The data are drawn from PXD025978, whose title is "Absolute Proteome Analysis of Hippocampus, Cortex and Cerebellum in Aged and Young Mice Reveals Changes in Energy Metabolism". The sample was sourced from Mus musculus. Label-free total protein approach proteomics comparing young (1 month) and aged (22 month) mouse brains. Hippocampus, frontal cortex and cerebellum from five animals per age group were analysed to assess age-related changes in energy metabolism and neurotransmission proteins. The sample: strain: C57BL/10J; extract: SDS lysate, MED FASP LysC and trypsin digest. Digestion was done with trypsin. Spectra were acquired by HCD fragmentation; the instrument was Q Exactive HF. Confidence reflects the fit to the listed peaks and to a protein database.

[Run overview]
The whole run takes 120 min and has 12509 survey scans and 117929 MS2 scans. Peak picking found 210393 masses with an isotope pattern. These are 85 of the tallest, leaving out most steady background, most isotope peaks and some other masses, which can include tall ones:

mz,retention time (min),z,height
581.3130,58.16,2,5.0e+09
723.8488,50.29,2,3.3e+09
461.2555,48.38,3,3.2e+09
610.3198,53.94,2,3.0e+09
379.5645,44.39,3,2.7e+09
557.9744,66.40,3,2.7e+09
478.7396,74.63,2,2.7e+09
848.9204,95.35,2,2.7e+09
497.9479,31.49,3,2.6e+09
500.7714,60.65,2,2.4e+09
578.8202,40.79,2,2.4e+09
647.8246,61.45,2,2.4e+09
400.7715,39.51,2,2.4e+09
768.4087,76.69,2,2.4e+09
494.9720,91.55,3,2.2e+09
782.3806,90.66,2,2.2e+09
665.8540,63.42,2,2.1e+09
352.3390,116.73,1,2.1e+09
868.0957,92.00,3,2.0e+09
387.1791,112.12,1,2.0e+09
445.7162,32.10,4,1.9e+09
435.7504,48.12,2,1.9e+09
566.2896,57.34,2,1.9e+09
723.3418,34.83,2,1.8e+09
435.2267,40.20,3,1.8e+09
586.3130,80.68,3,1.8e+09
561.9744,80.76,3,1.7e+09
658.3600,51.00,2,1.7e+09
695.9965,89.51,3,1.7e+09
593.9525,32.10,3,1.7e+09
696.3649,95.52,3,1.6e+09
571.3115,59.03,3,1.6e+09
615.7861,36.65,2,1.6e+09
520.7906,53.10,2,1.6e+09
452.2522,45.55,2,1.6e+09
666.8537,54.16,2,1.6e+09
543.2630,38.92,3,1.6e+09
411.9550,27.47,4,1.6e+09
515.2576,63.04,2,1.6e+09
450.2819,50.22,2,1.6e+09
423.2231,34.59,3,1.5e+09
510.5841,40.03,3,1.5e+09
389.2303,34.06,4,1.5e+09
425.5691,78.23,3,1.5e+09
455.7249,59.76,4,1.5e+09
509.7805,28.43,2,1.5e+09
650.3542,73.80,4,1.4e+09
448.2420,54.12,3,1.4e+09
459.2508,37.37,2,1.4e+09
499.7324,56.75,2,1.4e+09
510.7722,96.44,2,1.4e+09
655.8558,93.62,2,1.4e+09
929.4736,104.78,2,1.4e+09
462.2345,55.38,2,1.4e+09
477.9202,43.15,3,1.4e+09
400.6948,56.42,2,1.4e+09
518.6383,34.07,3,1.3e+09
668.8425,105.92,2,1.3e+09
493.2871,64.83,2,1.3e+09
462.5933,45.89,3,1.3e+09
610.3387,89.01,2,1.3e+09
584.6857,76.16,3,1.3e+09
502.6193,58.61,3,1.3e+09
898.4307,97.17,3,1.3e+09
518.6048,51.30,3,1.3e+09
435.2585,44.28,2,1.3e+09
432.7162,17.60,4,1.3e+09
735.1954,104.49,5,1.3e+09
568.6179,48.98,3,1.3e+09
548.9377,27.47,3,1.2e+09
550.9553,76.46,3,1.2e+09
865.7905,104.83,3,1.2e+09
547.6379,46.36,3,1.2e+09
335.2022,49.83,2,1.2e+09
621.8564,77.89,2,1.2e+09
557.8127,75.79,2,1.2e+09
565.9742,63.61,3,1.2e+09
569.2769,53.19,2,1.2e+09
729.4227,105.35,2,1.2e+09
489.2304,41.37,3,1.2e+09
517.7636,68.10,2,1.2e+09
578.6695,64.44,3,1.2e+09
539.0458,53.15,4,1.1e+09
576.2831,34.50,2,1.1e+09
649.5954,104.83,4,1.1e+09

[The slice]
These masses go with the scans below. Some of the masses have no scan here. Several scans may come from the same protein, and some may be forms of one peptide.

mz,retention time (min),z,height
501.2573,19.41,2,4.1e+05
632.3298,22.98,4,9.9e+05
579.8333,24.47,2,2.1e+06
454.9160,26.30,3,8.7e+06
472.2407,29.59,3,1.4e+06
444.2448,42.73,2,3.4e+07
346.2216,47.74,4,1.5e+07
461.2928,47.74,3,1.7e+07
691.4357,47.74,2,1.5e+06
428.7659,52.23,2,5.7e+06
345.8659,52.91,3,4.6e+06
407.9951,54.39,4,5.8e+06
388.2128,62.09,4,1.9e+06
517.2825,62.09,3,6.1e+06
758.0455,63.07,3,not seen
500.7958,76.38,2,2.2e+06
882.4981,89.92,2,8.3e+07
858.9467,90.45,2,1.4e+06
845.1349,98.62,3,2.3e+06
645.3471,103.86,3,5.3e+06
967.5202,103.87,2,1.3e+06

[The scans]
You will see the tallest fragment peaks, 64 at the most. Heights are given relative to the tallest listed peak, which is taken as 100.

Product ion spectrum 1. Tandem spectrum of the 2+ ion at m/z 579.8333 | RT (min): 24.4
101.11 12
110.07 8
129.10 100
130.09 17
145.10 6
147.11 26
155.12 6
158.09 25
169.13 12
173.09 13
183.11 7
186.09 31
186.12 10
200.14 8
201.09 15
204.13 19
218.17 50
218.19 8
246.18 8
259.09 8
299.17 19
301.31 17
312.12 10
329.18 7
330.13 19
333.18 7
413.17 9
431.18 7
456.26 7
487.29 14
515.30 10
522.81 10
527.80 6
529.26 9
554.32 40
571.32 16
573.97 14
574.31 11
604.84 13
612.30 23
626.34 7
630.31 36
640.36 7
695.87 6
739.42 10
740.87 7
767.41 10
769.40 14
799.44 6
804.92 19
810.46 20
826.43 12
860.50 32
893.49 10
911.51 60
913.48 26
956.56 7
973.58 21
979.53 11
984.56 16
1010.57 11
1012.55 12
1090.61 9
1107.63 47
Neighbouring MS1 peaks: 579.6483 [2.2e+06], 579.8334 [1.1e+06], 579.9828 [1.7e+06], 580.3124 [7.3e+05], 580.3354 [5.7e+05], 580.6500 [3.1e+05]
Proposed peptides:
- NALGSRVTNVK - 99%
Protein: Heat shock protein 75 kDa, mitochondrial (Trap1, Q9CQN1)
Peak labels:
immonium K: 101.11
y1-H2O+: 129.10
y1-NH3+: 130.09
y1+: 147.11
a2+: 158.09
b2+: 186.09
y2+: 246.18
b3+: 299.17
y9++: 487.29
y10++: 522.81
p-NH3++: 571.32
b8+: 799.44
y8+: 860.50
b9+: 913.48
y9-NH3+: 956.56
y9+: 973.58
a10+: 984.56
b10+: 1012.55
Another precursor seems to contribute: KAEEATPVTALRHEGK (3+), giving b2+ 200.14, y2+ 204.13, b3+ 329.18, y3+ 333.18, b5+ 529.26, b6+ 630.31, y6+ 739.42, y7+ 810.46, b8+ 826.43, y8+ 911.51, y9+ 1010.57, y10+ 1107.63

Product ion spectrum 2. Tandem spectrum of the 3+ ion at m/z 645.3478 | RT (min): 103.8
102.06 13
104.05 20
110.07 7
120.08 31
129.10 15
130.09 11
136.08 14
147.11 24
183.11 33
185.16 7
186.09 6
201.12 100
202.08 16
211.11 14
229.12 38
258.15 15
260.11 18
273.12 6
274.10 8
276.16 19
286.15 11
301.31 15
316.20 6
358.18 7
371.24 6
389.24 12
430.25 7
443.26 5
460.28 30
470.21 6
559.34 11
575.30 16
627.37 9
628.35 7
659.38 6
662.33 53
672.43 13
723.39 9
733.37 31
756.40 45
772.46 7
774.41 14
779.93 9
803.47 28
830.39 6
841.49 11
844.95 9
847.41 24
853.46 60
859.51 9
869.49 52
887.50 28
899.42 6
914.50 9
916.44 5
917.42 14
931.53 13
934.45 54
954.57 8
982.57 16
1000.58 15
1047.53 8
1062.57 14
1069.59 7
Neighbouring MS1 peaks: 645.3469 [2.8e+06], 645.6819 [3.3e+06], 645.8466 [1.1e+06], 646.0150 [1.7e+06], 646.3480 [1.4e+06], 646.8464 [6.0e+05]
Proposed peptides:
- EVFIRELISNASDALEK - 99%
Protein: Heat shock protein 75 kDa, mitochondrial (Trap1, Q9CQN1)
Peak labels:
a1+: 102.06
immonium F: 120.08
y1-H2O+: 129.10
y1-NH3+: 130.09
y1+: 147.11
int(NA): 186.09
a2+: 201.12
int(SN): 202.08
b2-H2O+: 211.11
b2+: 229.12
y2-H2O+: 258.15
int(SNA): 273.12
int(ASD): 274.10
y2+: 276.16
int(RE): 286.15
b3-H2O+: 358.18
y3+: 389.24
y4+: 460.28
y5+: 575.30
y6+: 662.33
y13++: 723.39
y7+: 733.37
b6-H2O+: 756.40
b6+: 774.41
y14++: 779.93
y8-NH3+: 830.39
y15-NH3++: 844.95
y8+: 847.41
y15++: 853.46
a7+: 859.51
b7-H2O+: 869.49
b7+: 887.50
y9-H2O+: 916.44
y9-NH3+: 917.42
y9+: 934.45
b8-H2O+: 982.57
b8+: 1000.58
y10+: 1047.53
b9-H2O+: 1069.59
Another precursor seems to contribute: EVMQMLVELAK (2+), giving y5+ 559.34, y6+ 672.43, y7+ 803.47, y8+ 931.53, y9+ 1062.57

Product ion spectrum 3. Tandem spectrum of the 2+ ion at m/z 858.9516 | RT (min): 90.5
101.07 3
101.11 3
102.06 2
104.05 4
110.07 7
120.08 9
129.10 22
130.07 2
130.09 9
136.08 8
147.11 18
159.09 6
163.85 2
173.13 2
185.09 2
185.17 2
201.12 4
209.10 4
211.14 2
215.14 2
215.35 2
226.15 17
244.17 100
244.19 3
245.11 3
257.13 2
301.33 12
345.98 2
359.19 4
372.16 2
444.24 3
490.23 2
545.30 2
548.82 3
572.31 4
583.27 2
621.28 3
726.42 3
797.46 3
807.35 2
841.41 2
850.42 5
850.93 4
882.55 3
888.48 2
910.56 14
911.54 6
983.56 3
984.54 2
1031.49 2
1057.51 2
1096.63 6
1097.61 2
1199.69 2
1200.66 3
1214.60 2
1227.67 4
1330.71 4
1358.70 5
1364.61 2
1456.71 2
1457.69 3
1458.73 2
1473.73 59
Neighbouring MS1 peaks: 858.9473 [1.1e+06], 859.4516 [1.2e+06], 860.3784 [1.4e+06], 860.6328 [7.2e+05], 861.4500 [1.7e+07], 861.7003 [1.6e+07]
Proposed peptides:
- RINTLQAIWMMDPK - 99%
Protein: Heat shock protein 75 kDa, mitochondrial (Trap1, Q9CQN1)
Peak labels:
immonium Q: 101.07
immonium K: 101.11
immonium M: 104.05
y1-H2O+: 129.10
y1-NH3+: 130.09
y1+: 147.11
immonium W: 159.09
int(TL): 215.14
y2-H2O+: 226.15
y2+: 244.17
y3+: 359.19
y4+: 490.23
b9++: 548.82
y5+: 621.28
b6+: 726.42
b7+: 797.46
y6+: 807.35
a8+: 882.55
b8+: 910.56
b9+: 1096.63
y10-H2O+: 1214.60
b10+: 1227.67
a11+: 1330.71
b11+: 1358.70
b12-NH3+: 1456.71
b12+: 1473.73

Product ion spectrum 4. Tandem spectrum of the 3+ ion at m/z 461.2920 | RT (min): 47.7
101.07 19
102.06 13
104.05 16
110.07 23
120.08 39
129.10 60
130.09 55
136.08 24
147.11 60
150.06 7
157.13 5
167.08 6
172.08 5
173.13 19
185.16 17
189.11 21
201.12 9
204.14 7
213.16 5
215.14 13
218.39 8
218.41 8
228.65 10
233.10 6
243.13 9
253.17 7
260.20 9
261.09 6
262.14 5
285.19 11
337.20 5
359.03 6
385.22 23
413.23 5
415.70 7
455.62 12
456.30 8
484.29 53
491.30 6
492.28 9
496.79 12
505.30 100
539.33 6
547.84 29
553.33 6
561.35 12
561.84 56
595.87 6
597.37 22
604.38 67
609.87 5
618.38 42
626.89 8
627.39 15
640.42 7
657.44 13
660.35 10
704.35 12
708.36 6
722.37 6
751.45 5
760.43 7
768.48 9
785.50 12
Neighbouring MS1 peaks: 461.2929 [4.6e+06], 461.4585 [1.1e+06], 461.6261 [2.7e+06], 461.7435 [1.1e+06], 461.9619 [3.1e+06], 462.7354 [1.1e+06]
Proposed peptides:
- LRDVLQQRLIK - 99%
Protein: Heat shock protein 75 kDa, mitochondrial (Trap1, Q9CQN1)
Peak labels:
immonium Q: 101.07
y1-H2O+: 129.10
y1-NH3+: 130.09
y1+: 147.11
int(VL-CO): 185.16
int(VL): 213.16
b2-NH3+: 253.17
y2+: 260.20
b3+: 385.22
int(QQR): 413.23
p-NH3+++: 455.62
a4+: 456.30
b4+: 484.29
b8-NH3++: 496.79
b8++: 505.30
b9-NH3++: 553.33
b9++: 561.84
b5+: 597.37
b10-NH3++: 609.87
b10++: 618.38
y5-NH3+: 640.42
y5+: 657.44
y6-NH3+: 768.48
y6+: 785.50

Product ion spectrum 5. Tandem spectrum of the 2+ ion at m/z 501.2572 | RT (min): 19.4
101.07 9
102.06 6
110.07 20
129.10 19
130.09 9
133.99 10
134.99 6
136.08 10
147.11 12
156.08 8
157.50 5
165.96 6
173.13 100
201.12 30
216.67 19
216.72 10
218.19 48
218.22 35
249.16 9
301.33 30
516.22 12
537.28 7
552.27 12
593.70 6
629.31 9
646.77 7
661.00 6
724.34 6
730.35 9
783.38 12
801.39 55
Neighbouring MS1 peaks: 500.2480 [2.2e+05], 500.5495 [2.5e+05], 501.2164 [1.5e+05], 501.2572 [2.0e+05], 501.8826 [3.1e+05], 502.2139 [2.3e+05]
Proposed peptides: no peptide assigned

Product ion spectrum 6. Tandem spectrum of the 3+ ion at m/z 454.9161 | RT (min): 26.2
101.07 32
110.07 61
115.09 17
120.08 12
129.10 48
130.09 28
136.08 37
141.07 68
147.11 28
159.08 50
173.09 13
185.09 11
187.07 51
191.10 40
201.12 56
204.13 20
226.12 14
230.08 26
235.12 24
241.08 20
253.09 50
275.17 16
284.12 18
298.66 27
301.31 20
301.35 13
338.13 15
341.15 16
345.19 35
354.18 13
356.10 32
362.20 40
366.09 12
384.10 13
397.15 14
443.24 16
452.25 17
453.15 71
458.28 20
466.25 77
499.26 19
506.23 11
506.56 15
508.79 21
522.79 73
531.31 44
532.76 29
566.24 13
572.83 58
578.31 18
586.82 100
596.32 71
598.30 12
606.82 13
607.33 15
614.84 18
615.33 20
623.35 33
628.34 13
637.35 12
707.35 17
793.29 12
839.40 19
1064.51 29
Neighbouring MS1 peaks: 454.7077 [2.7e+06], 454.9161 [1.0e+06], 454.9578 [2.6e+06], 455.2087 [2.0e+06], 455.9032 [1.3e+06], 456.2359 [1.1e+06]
Proposed peptides: no confident match

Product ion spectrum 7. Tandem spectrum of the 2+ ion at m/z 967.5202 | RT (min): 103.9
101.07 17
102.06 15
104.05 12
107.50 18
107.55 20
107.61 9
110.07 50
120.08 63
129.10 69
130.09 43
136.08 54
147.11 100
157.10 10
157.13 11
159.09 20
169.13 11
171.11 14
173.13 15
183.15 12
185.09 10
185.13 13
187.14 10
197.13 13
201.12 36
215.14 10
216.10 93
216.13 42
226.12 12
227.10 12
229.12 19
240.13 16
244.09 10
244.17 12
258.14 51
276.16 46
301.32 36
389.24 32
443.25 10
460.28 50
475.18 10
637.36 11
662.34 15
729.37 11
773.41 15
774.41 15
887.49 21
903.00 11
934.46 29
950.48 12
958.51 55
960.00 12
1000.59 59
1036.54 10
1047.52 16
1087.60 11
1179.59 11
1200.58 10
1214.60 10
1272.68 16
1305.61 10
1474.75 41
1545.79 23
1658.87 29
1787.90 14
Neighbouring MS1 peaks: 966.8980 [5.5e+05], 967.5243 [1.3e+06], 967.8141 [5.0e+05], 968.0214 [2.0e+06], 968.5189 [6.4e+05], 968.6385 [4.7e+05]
The same neutral mass as scan 2, in a different charge state and at about the same time. The peaks in common include scan 2's b8+, y1+, y2+, y3+, y4+, y6+, y9+ and y10+.
Proposed peptides:
- EVFIRELISNASDALEK - 90%
Protein: Heat shock protein 75 kDa, mitochondrial (Trap1, Q9CQN1)
Peak labels:
a1+: 102.06
immonium F: 120.08
y1-H2O+: 129.10
y1-NH3+: 130.09
y1+: 147.11
int(AL-CO): 157.13
int(AL): 185.13
a2+: 201.12
b2+: 229.12
y2-H2O+: 258.14
y2+: 276.16
y3+: 389.24
y4-NH3+: 443.25
y4+: 460.28
y6+: 662.34
b13-NH3++: 729.37
b14++: 773.41
b6+: 774.41
b7+: 887.49
y16++: 903.00
y9+: 934.46
p-H2O++: 958.51
b8+: 1000.59
y10+: 1047.52
b9+: 1087.60
b11+: 1272.68
b13+: 1474.75
b14+: 1545.79
b15+: 1658.87
b16+: 1787.90

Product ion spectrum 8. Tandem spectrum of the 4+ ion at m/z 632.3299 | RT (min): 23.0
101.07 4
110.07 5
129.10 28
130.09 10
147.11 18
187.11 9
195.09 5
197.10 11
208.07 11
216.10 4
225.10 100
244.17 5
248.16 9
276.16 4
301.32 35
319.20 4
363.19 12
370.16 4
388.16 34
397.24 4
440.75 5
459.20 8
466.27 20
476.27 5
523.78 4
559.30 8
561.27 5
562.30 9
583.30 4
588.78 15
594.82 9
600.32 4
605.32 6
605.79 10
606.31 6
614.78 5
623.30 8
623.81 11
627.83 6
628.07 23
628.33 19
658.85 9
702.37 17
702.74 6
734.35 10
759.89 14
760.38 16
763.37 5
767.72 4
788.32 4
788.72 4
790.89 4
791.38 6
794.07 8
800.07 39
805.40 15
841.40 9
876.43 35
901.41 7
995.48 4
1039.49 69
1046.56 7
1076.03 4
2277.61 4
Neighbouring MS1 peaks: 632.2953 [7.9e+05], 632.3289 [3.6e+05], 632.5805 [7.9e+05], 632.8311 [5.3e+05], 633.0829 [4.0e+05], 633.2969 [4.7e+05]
Proposed peptides:
- KPTRPAAASQDSQAADGAGRASLATK - 99%
Protein: KN motif and ankyrin repeat domain-containing protein 2 (Kank2, Q8BX02)
Peak labels:
immonium Q: 101.07
y1-H2O+: 129.10
y1-NH3+: 130.09
y1+: 147.11
y2+: 248.16
y3+: 319.20
b8++: 397.24
b9++: 440.75
y10++: 466.27
y11++: 523.78
y12++: 559.30
b11++: 562.30
y13++: 594.82
p-H2O++++: 627.83
p-NH3++++: 628.07
p-NH3++++ 13C: 628.33
y14++: 658.85
y15++: 702.37
y16++: 759.89
b24+++: 760.38
y24+++: 767.72
b25+++: 794.07
y25+++: 800.07
b21-H2O++: 995.48
b22-NH3++: 1039.49
y11+: 1046.56
Another precursor seems to contribute: SHYAAEEISEK (2+), giving b2+ 225.10, y2+ 276.16, y3+ 363.19, b3+ 388.16, b4+ 459.20, y4+ 476.27, y6+ 734.35, b7+ 788.32, y7+ 805.40, y8+ 876.43, b8+ 901.41

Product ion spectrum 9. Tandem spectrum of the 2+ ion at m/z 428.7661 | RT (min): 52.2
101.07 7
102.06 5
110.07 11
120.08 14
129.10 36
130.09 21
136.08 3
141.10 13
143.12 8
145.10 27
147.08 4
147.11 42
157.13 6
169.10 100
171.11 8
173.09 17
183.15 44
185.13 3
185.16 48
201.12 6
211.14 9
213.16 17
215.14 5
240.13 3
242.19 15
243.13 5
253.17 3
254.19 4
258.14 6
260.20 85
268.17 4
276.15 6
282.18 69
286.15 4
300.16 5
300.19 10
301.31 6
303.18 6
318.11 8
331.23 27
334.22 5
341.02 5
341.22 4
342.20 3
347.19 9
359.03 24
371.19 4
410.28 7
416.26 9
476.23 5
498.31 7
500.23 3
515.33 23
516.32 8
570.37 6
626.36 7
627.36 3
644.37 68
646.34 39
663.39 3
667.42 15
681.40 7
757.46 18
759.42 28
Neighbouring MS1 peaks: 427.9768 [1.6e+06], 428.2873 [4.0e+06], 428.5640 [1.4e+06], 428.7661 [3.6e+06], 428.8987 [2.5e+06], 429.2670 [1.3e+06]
Proposed peptides:
- VLEVLRQ - 99%
Protein: Protein C-mannosyl-transferase DPY19L1 (Dpy19l1, A6X919)
Peak labels:
immonium Q: 101.07
immonium E: 102.06
y1+: 147.08
a2+: 185.16
b2+: 213.16
y2-NH3+: 286.15
y2+: 303.18
b3+: 342.20
y3+: 416.26
y4-NH3+: 498.31
y4+: 515.33
y5-H2O+: 626.36
y5+: 644.37
y6+: 757.46

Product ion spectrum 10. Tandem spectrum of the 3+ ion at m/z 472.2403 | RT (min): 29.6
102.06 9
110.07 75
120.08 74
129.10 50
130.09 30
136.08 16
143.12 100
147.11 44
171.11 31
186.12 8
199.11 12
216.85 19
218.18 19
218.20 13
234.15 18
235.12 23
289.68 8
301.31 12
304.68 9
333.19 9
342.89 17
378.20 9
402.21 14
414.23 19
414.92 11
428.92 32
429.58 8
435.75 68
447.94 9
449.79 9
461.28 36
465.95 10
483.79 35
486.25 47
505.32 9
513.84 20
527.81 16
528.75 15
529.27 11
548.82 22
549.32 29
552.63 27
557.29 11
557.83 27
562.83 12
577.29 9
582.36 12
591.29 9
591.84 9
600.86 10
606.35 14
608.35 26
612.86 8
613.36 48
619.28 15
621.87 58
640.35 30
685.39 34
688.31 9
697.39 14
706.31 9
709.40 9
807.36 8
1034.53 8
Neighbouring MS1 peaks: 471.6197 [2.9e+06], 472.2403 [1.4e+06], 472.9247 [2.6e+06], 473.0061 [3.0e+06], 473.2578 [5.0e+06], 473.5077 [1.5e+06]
Proposed peptides:
- ARDEFSTFGTRK - 90%
Protein: Calcium homeostasis endoplasmic reticulum protein (Cherp, Q8CGZ0)
Peak labels:
immonium E: 102.06
immonium F: 120.08
y1-H2O+: 129.10
y1-NH3+: 130.09
y1+: 147.11
y5++: 304.68
y4+: 461.28
a5+: 591.29
y5+: 608.35
b5+: 619.28
b6-H2O+: 688.31
b6+: 706.31
y6+: 709.40
b7+: 807.36

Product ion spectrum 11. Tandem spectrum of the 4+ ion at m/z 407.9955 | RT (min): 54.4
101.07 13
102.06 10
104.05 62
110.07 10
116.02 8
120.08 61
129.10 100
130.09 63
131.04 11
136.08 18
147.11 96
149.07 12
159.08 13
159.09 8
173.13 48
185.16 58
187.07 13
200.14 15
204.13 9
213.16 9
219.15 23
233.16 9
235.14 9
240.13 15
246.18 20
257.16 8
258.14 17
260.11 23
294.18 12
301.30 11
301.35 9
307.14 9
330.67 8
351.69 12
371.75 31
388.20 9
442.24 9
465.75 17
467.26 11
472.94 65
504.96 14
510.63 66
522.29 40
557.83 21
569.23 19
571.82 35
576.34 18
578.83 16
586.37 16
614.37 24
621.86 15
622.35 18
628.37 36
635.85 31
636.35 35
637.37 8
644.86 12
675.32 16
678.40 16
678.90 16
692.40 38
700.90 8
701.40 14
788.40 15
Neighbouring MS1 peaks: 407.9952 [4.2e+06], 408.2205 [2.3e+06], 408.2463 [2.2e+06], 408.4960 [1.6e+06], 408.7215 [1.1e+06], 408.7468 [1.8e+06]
Proposed peptides:
- VIGRGAFGEVRLVQK - 99%
Protein: Serine/threonine-protein kinase 38-like (Stk38l, Q7TSE6) (or a close relative)
Peak labels:
immonium Q: 101.07
immonium E: 102.06
immonium F: 120.08
y1-H2O+: 129.10
y1-NH3+: 130.09
y1+: 147.11
a2+: 185.16
b2+: 213.16
y2-H2O+: 257.16
y2-NH3+: 258.14
y6++: 371.75
int(GEVR): 442.24
y13+++: 472.94
y14+++: 510.63
b11++: 571.82
b12++: 628.37

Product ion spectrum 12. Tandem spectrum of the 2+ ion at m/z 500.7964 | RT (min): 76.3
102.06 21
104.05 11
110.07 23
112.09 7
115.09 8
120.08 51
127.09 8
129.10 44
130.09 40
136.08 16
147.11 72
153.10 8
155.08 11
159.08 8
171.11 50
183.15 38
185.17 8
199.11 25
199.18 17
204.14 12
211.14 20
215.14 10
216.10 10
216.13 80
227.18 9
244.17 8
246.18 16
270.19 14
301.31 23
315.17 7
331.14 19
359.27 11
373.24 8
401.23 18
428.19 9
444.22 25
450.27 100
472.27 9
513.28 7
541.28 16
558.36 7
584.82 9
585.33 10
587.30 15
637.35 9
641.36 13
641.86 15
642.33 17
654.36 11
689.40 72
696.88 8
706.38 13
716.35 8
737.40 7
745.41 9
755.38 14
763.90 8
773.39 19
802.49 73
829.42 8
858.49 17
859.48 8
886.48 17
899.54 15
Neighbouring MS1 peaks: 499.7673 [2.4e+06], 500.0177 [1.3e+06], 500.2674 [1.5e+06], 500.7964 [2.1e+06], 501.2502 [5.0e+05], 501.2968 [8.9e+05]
Proposed peptides:
- TPLCNILVK - 99%
Protein: Protein C-mannosyl-transferase DPY19L1 (Dpy19l1, A6X919)
Peak labels:
y1-H2O+: 129.10
y1-NH3+: 130.09
y1+: 147.11
a2+: 171.11
b2+: 199.11
y2+: 246.18
int(LCN): 331.14
y3+: 359.27
int(PLCN): 428.19
y8++: 450.27
int(PLCNI): 541.28
b6+: 642.33
int(PLCNIL): 654.36
y6+: 689.40
b7-H2O+: 737.40
y7+: 802.49
y8+: 899.54

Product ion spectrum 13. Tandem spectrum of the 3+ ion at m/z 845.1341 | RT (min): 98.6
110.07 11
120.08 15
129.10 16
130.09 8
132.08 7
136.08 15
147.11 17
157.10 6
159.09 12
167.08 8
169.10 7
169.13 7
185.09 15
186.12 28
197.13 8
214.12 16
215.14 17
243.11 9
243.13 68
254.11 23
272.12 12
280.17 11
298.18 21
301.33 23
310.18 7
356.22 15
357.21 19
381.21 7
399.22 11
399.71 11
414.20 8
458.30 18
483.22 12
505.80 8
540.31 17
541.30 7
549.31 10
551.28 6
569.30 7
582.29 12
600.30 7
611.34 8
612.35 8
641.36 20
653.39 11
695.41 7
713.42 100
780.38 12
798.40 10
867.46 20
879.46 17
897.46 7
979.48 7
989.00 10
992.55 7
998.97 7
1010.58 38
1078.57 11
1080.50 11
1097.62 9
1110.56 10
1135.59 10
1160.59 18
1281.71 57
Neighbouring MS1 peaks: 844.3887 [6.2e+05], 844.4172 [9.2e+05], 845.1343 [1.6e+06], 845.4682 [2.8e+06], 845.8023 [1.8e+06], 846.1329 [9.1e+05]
Proposed peptides:
- IEIPVTPTSQSVPSSPSIPGTPTLK - 90%
Protein: mRNA (2'-O-methyladenosine-N(6)-)-methyltransferase (Pcif1, P59114)
Peak labels:
y1-H2O+: 129.10
y1-NH3+: 130.09
y1+: 147.11
int(PS-CO): 157.10
int(PS-H2O): 167.08
int(PV-CO): 169.13
int(PS): 185.09
int(PV): 197.13
a2+: 215.14
b2+: 243.13
int(PSS-H2O): 254.11
int(PSS): 272.12
int(PVT-H2O): 280.17
int(PVT): 298.18
b3+: 356.22
y7++: 357.21
int(PTSQ): 414.20
y4+: 458.30
y10++: 505.80
y11-H2O++: 540.31
y11++: 549.31
int(PSSPSI): 569.30
int(PTSQSV): 600.30
y13++: 641.36
b6+: 653.39
y7-H2O+: 695.41
y7+: 713.42
y10+: 1010.58
y11+: 1097.62
b11-H2O+: 1135.59
y13+: 1281.71

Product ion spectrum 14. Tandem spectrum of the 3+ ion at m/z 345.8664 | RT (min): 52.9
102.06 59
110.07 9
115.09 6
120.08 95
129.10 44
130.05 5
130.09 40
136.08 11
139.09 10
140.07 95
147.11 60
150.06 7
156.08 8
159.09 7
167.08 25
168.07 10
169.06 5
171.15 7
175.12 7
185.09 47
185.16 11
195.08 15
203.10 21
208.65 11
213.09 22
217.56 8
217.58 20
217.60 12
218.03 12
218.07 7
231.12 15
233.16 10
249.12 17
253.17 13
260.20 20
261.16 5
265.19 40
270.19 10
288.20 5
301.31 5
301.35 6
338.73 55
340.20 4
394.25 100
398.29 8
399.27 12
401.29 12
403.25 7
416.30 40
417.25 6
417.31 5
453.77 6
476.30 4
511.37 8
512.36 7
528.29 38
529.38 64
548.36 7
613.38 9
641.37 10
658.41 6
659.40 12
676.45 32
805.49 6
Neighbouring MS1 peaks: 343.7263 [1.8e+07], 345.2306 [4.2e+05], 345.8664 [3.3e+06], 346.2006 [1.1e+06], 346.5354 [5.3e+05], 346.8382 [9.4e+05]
Proposed peptides:
- ETEFLRLK - 99%
Protein: Serine/threonine-protein kinase 38-like (Stk38l, Q7TSE6) (or a close relative)
Peak labels:
a1+: 102.06
immonium F: 120.08
y1-H2O+: 129.10
y1-NH3+: 130.09
y1+: 147.11
a2+: 203.10
y3++: 208.65
b2-H2O+: 213.09
int(FL-CO): 233.16
y2+: 260.20
int(FL): 261.16
y4++: 265.19
int(LR): 270.19
y5++: 338.73
y6-H2O++: 394.25
y3-H2O+: 398.29
y3-NH3+: 399.27
y6++: 403.25
y3+: 416.30
y7++: 453.77
y4-H2O+: 511.37
y4-NH3+: 512.36
y4+: 529.38
y5+: 676.45
y6+: 805.49

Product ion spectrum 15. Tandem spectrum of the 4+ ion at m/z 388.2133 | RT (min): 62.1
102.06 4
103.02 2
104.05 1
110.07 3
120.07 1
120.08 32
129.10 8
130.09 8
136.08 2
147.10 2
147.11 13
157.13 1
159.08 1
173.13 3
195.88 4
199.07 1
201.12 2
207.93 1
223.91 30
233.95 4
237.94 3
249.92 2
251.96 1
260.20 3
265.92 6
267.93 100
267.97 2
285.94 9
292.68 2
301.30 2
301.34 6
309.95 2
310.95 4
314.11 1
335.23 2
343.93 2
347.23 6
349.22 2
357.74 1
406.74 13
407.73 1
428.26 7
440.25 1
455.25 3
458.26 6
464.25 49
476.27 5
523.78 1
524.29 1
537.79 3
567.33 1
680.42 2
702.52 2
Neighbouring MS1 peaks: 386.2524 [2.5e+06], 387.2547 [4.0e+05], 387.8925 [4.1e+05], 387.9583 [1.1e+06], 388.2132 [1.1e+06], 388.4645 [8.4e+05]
Proposed peptides:
- RTRLGLDDFESLK - 99%
Protein: Serine/threonine-protein kinase 38-like (Stk38l, Q7TSE6)
Peak labels:
immonium E: 102.06
immonium F: 120.08
y1-H2O+: 129.10
y1-NH3+: 130.09
y1+: 147.11
y2+: 260.20
b5++: 292.68
y3+: 347.23
b6++: 349.22
b7++: 406.74
int(TRLG): 428.26
b8-H2O++: 455.25
y4-H2O+: 458.26
b8++: 464.25
y4+: 476.27
b9++: 537.79
b5-NH3+: 567.33
b6-NH3+: 680.42

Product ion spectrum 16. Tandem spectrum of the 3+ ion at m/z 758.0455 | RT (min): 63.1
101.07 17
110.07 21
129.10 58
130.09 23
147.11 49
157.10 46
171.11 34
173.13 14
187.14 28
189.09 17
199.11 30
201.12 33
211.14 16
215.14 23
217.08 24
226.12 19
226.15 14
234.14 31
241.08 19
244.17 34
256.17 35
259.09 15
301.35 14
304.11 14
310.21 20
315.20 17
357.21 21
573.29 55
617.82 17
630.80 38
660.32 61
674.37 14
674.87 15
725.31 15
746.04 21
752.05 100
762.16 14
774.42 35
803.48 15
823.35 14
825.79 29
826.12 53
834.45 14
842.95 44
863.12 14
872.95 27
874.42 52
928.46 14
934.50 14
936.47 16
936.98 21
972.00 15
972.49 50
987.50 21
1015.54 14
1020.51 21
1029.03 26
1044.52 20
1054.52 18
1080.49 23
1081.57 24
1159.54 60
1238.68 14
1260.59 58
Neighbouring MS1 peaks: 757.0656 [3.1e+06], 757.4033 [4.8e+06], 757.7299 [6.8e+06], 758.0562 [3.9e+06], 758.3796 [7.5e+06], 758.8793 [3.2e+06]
Proposed peptides:
- EEESLHSIISNTEAVRGSVSK - 90%
Protein: Heat shock protein 75 kDa, mitochondrial (Trap1, Q9CQN1)
Peak labels:
immonium H: 110.07
y1-H2O+: 129.10
y1-NH3+: 130.09
y1+: 147.11
y2+: 234.14
b2-H2O+: 241.08
b2+: 259.09
y3-H2O+: 315.20
y12++: 617.82
y13++: 674.37
y13++ 13C: 674.87
b6+: 725.31
p-H2O+++: 752.05
y15++: 774.42
y8+: 803.48
y16++: 842.95
y18-NH3++: 934.50
y10-H2O+: 1015.54
b9-H2O+: 1020.51
b20-H2O++: 1054.52

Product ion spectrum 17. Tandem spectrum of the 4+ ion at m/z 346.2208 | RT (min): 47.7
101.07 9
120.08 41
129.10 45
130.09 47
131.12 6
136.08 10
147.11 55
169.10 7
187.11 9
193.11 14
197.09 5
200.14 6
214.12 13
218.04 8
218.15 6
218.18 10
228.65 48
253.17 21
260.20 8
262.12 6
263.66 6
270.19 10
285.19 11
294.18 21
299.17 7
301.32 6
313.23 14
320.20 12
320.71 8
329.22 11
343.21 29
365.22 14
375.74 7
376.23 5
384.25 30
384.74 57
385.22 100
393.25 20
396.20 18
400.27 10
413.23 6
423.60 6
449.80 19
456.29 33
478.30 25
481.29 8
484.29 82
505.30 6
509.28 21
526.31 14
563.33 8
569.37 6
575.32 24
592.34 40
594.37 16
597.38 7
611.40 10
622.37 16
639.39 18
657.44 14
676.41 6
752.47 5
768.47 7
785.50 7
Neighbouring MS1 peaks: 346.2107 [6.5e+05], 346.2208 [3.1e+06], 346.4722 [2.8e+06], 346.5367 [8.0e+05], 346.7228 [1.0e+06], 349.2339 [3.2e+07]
Same neutral mass as scan 4, at another charge and at about the same time. Shared peaks include scan 4's b3+, b4+, b5+, b8++, y1+, y2+, y5+ and y6+.
Proposed peptides:
- LRDVLQQRLIK - 99%
Protein: Heat shock protein 75 kDa, mitochondrial (Trap1, Q9CQN1)
Peak labels:
immonium Q: 101.07
y1-H2O+: 129.10
y1-NH3+: 130.09
y1+: 147.11
b3++: 193.11
b2-NH3+: 253.17
y2+: 260.20
b2+: 270.19
y5-NH3++: 320.71
y5++: 329.22
y6-NH3++: 384.74
b3+: 385.22
y6++: 393.25
int(QQR): 413.23
y10+++: 423.60
y7++: 449.80
a4+: 456.29
b4+: 484.29
b8++: 505.30
int(LQQR): 526.31
a5+: 569.37
b5+: 597.38
y5+: 657.44
y6-NH3+: 768.47
y6+: 785.50

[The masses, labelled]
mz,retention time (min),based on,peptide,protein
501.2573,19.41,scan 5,unknown,-
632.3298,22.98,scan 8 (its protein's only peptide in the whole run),KPTRPAAASQDSQAADGAGRASLATK,Kank2 (rests on one peptide)
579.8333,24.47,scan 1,NALGSRVTNVK,Trap1
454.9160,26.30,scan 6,unknown,-
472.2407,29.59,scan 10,ARDEFSTFGTRK,Cherp
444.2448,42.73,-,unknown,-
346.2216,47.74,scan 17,LRDVLQQRLIK,Trap1
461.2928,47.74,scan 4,LRDVLQQRLIK,Trap1
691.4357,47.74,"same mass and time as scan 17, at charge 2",LRDVLQQRLIK,Trap1
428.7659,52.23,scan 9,VLEVLRQ,Dpy19l1
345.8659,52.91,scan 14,ETEFLRLK,Stk38l (or a close relative)
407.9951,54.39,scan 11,VIGRGAFGEVRLVQK,Stk38l (or a close relative)
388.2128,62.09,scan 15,RTRLGLDDFESLK,Stk38l
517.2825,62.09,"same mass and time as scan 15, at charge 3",RTRLGLDDFESLK,Stk38l
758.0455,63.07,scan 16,EEESLHSIISNTEAVRGSVSK,Trap1
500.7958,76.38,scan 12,TPLCNILVK,Dpy19l1
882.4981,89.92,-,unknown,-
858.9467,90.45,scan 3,RINTLQAIWMMDPK,Trap1
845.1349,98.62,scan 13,IEIPVTPTSQSVPSSPSIPGTPTLK,Pcif1
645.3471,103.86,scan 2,EVFIRELISNASDALEK,Trap1
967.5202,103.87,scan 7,EVFIRELISNASDALEK,Trap1

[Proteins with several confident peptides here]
- Scans 1, 2, 3, 4, 7, 16 and 17: 5 peptides of Heat shock protein 75 kDa, mitochondrial (Trap1, Q9CQN1). These scans cover residues 69-89, 112-128, 293-306, 416-426 and 590-600 of its 706 residues.
- Scans 9 and 12: 2 peptides of Protein C-mannosyl-transferase DPY19L1 (Dpy19l1, A6X919). These scans cover residues 715-723 and 740-746 of its 746 residues.
- Scans 11, 14 and 15: 3 peptides of Serine/threonine-protein kinase 38-like (Stk38l, Q7TSE6). These scans cover residues 74-109 of its 464 residues. 2 of the peptides could also come from a close relative.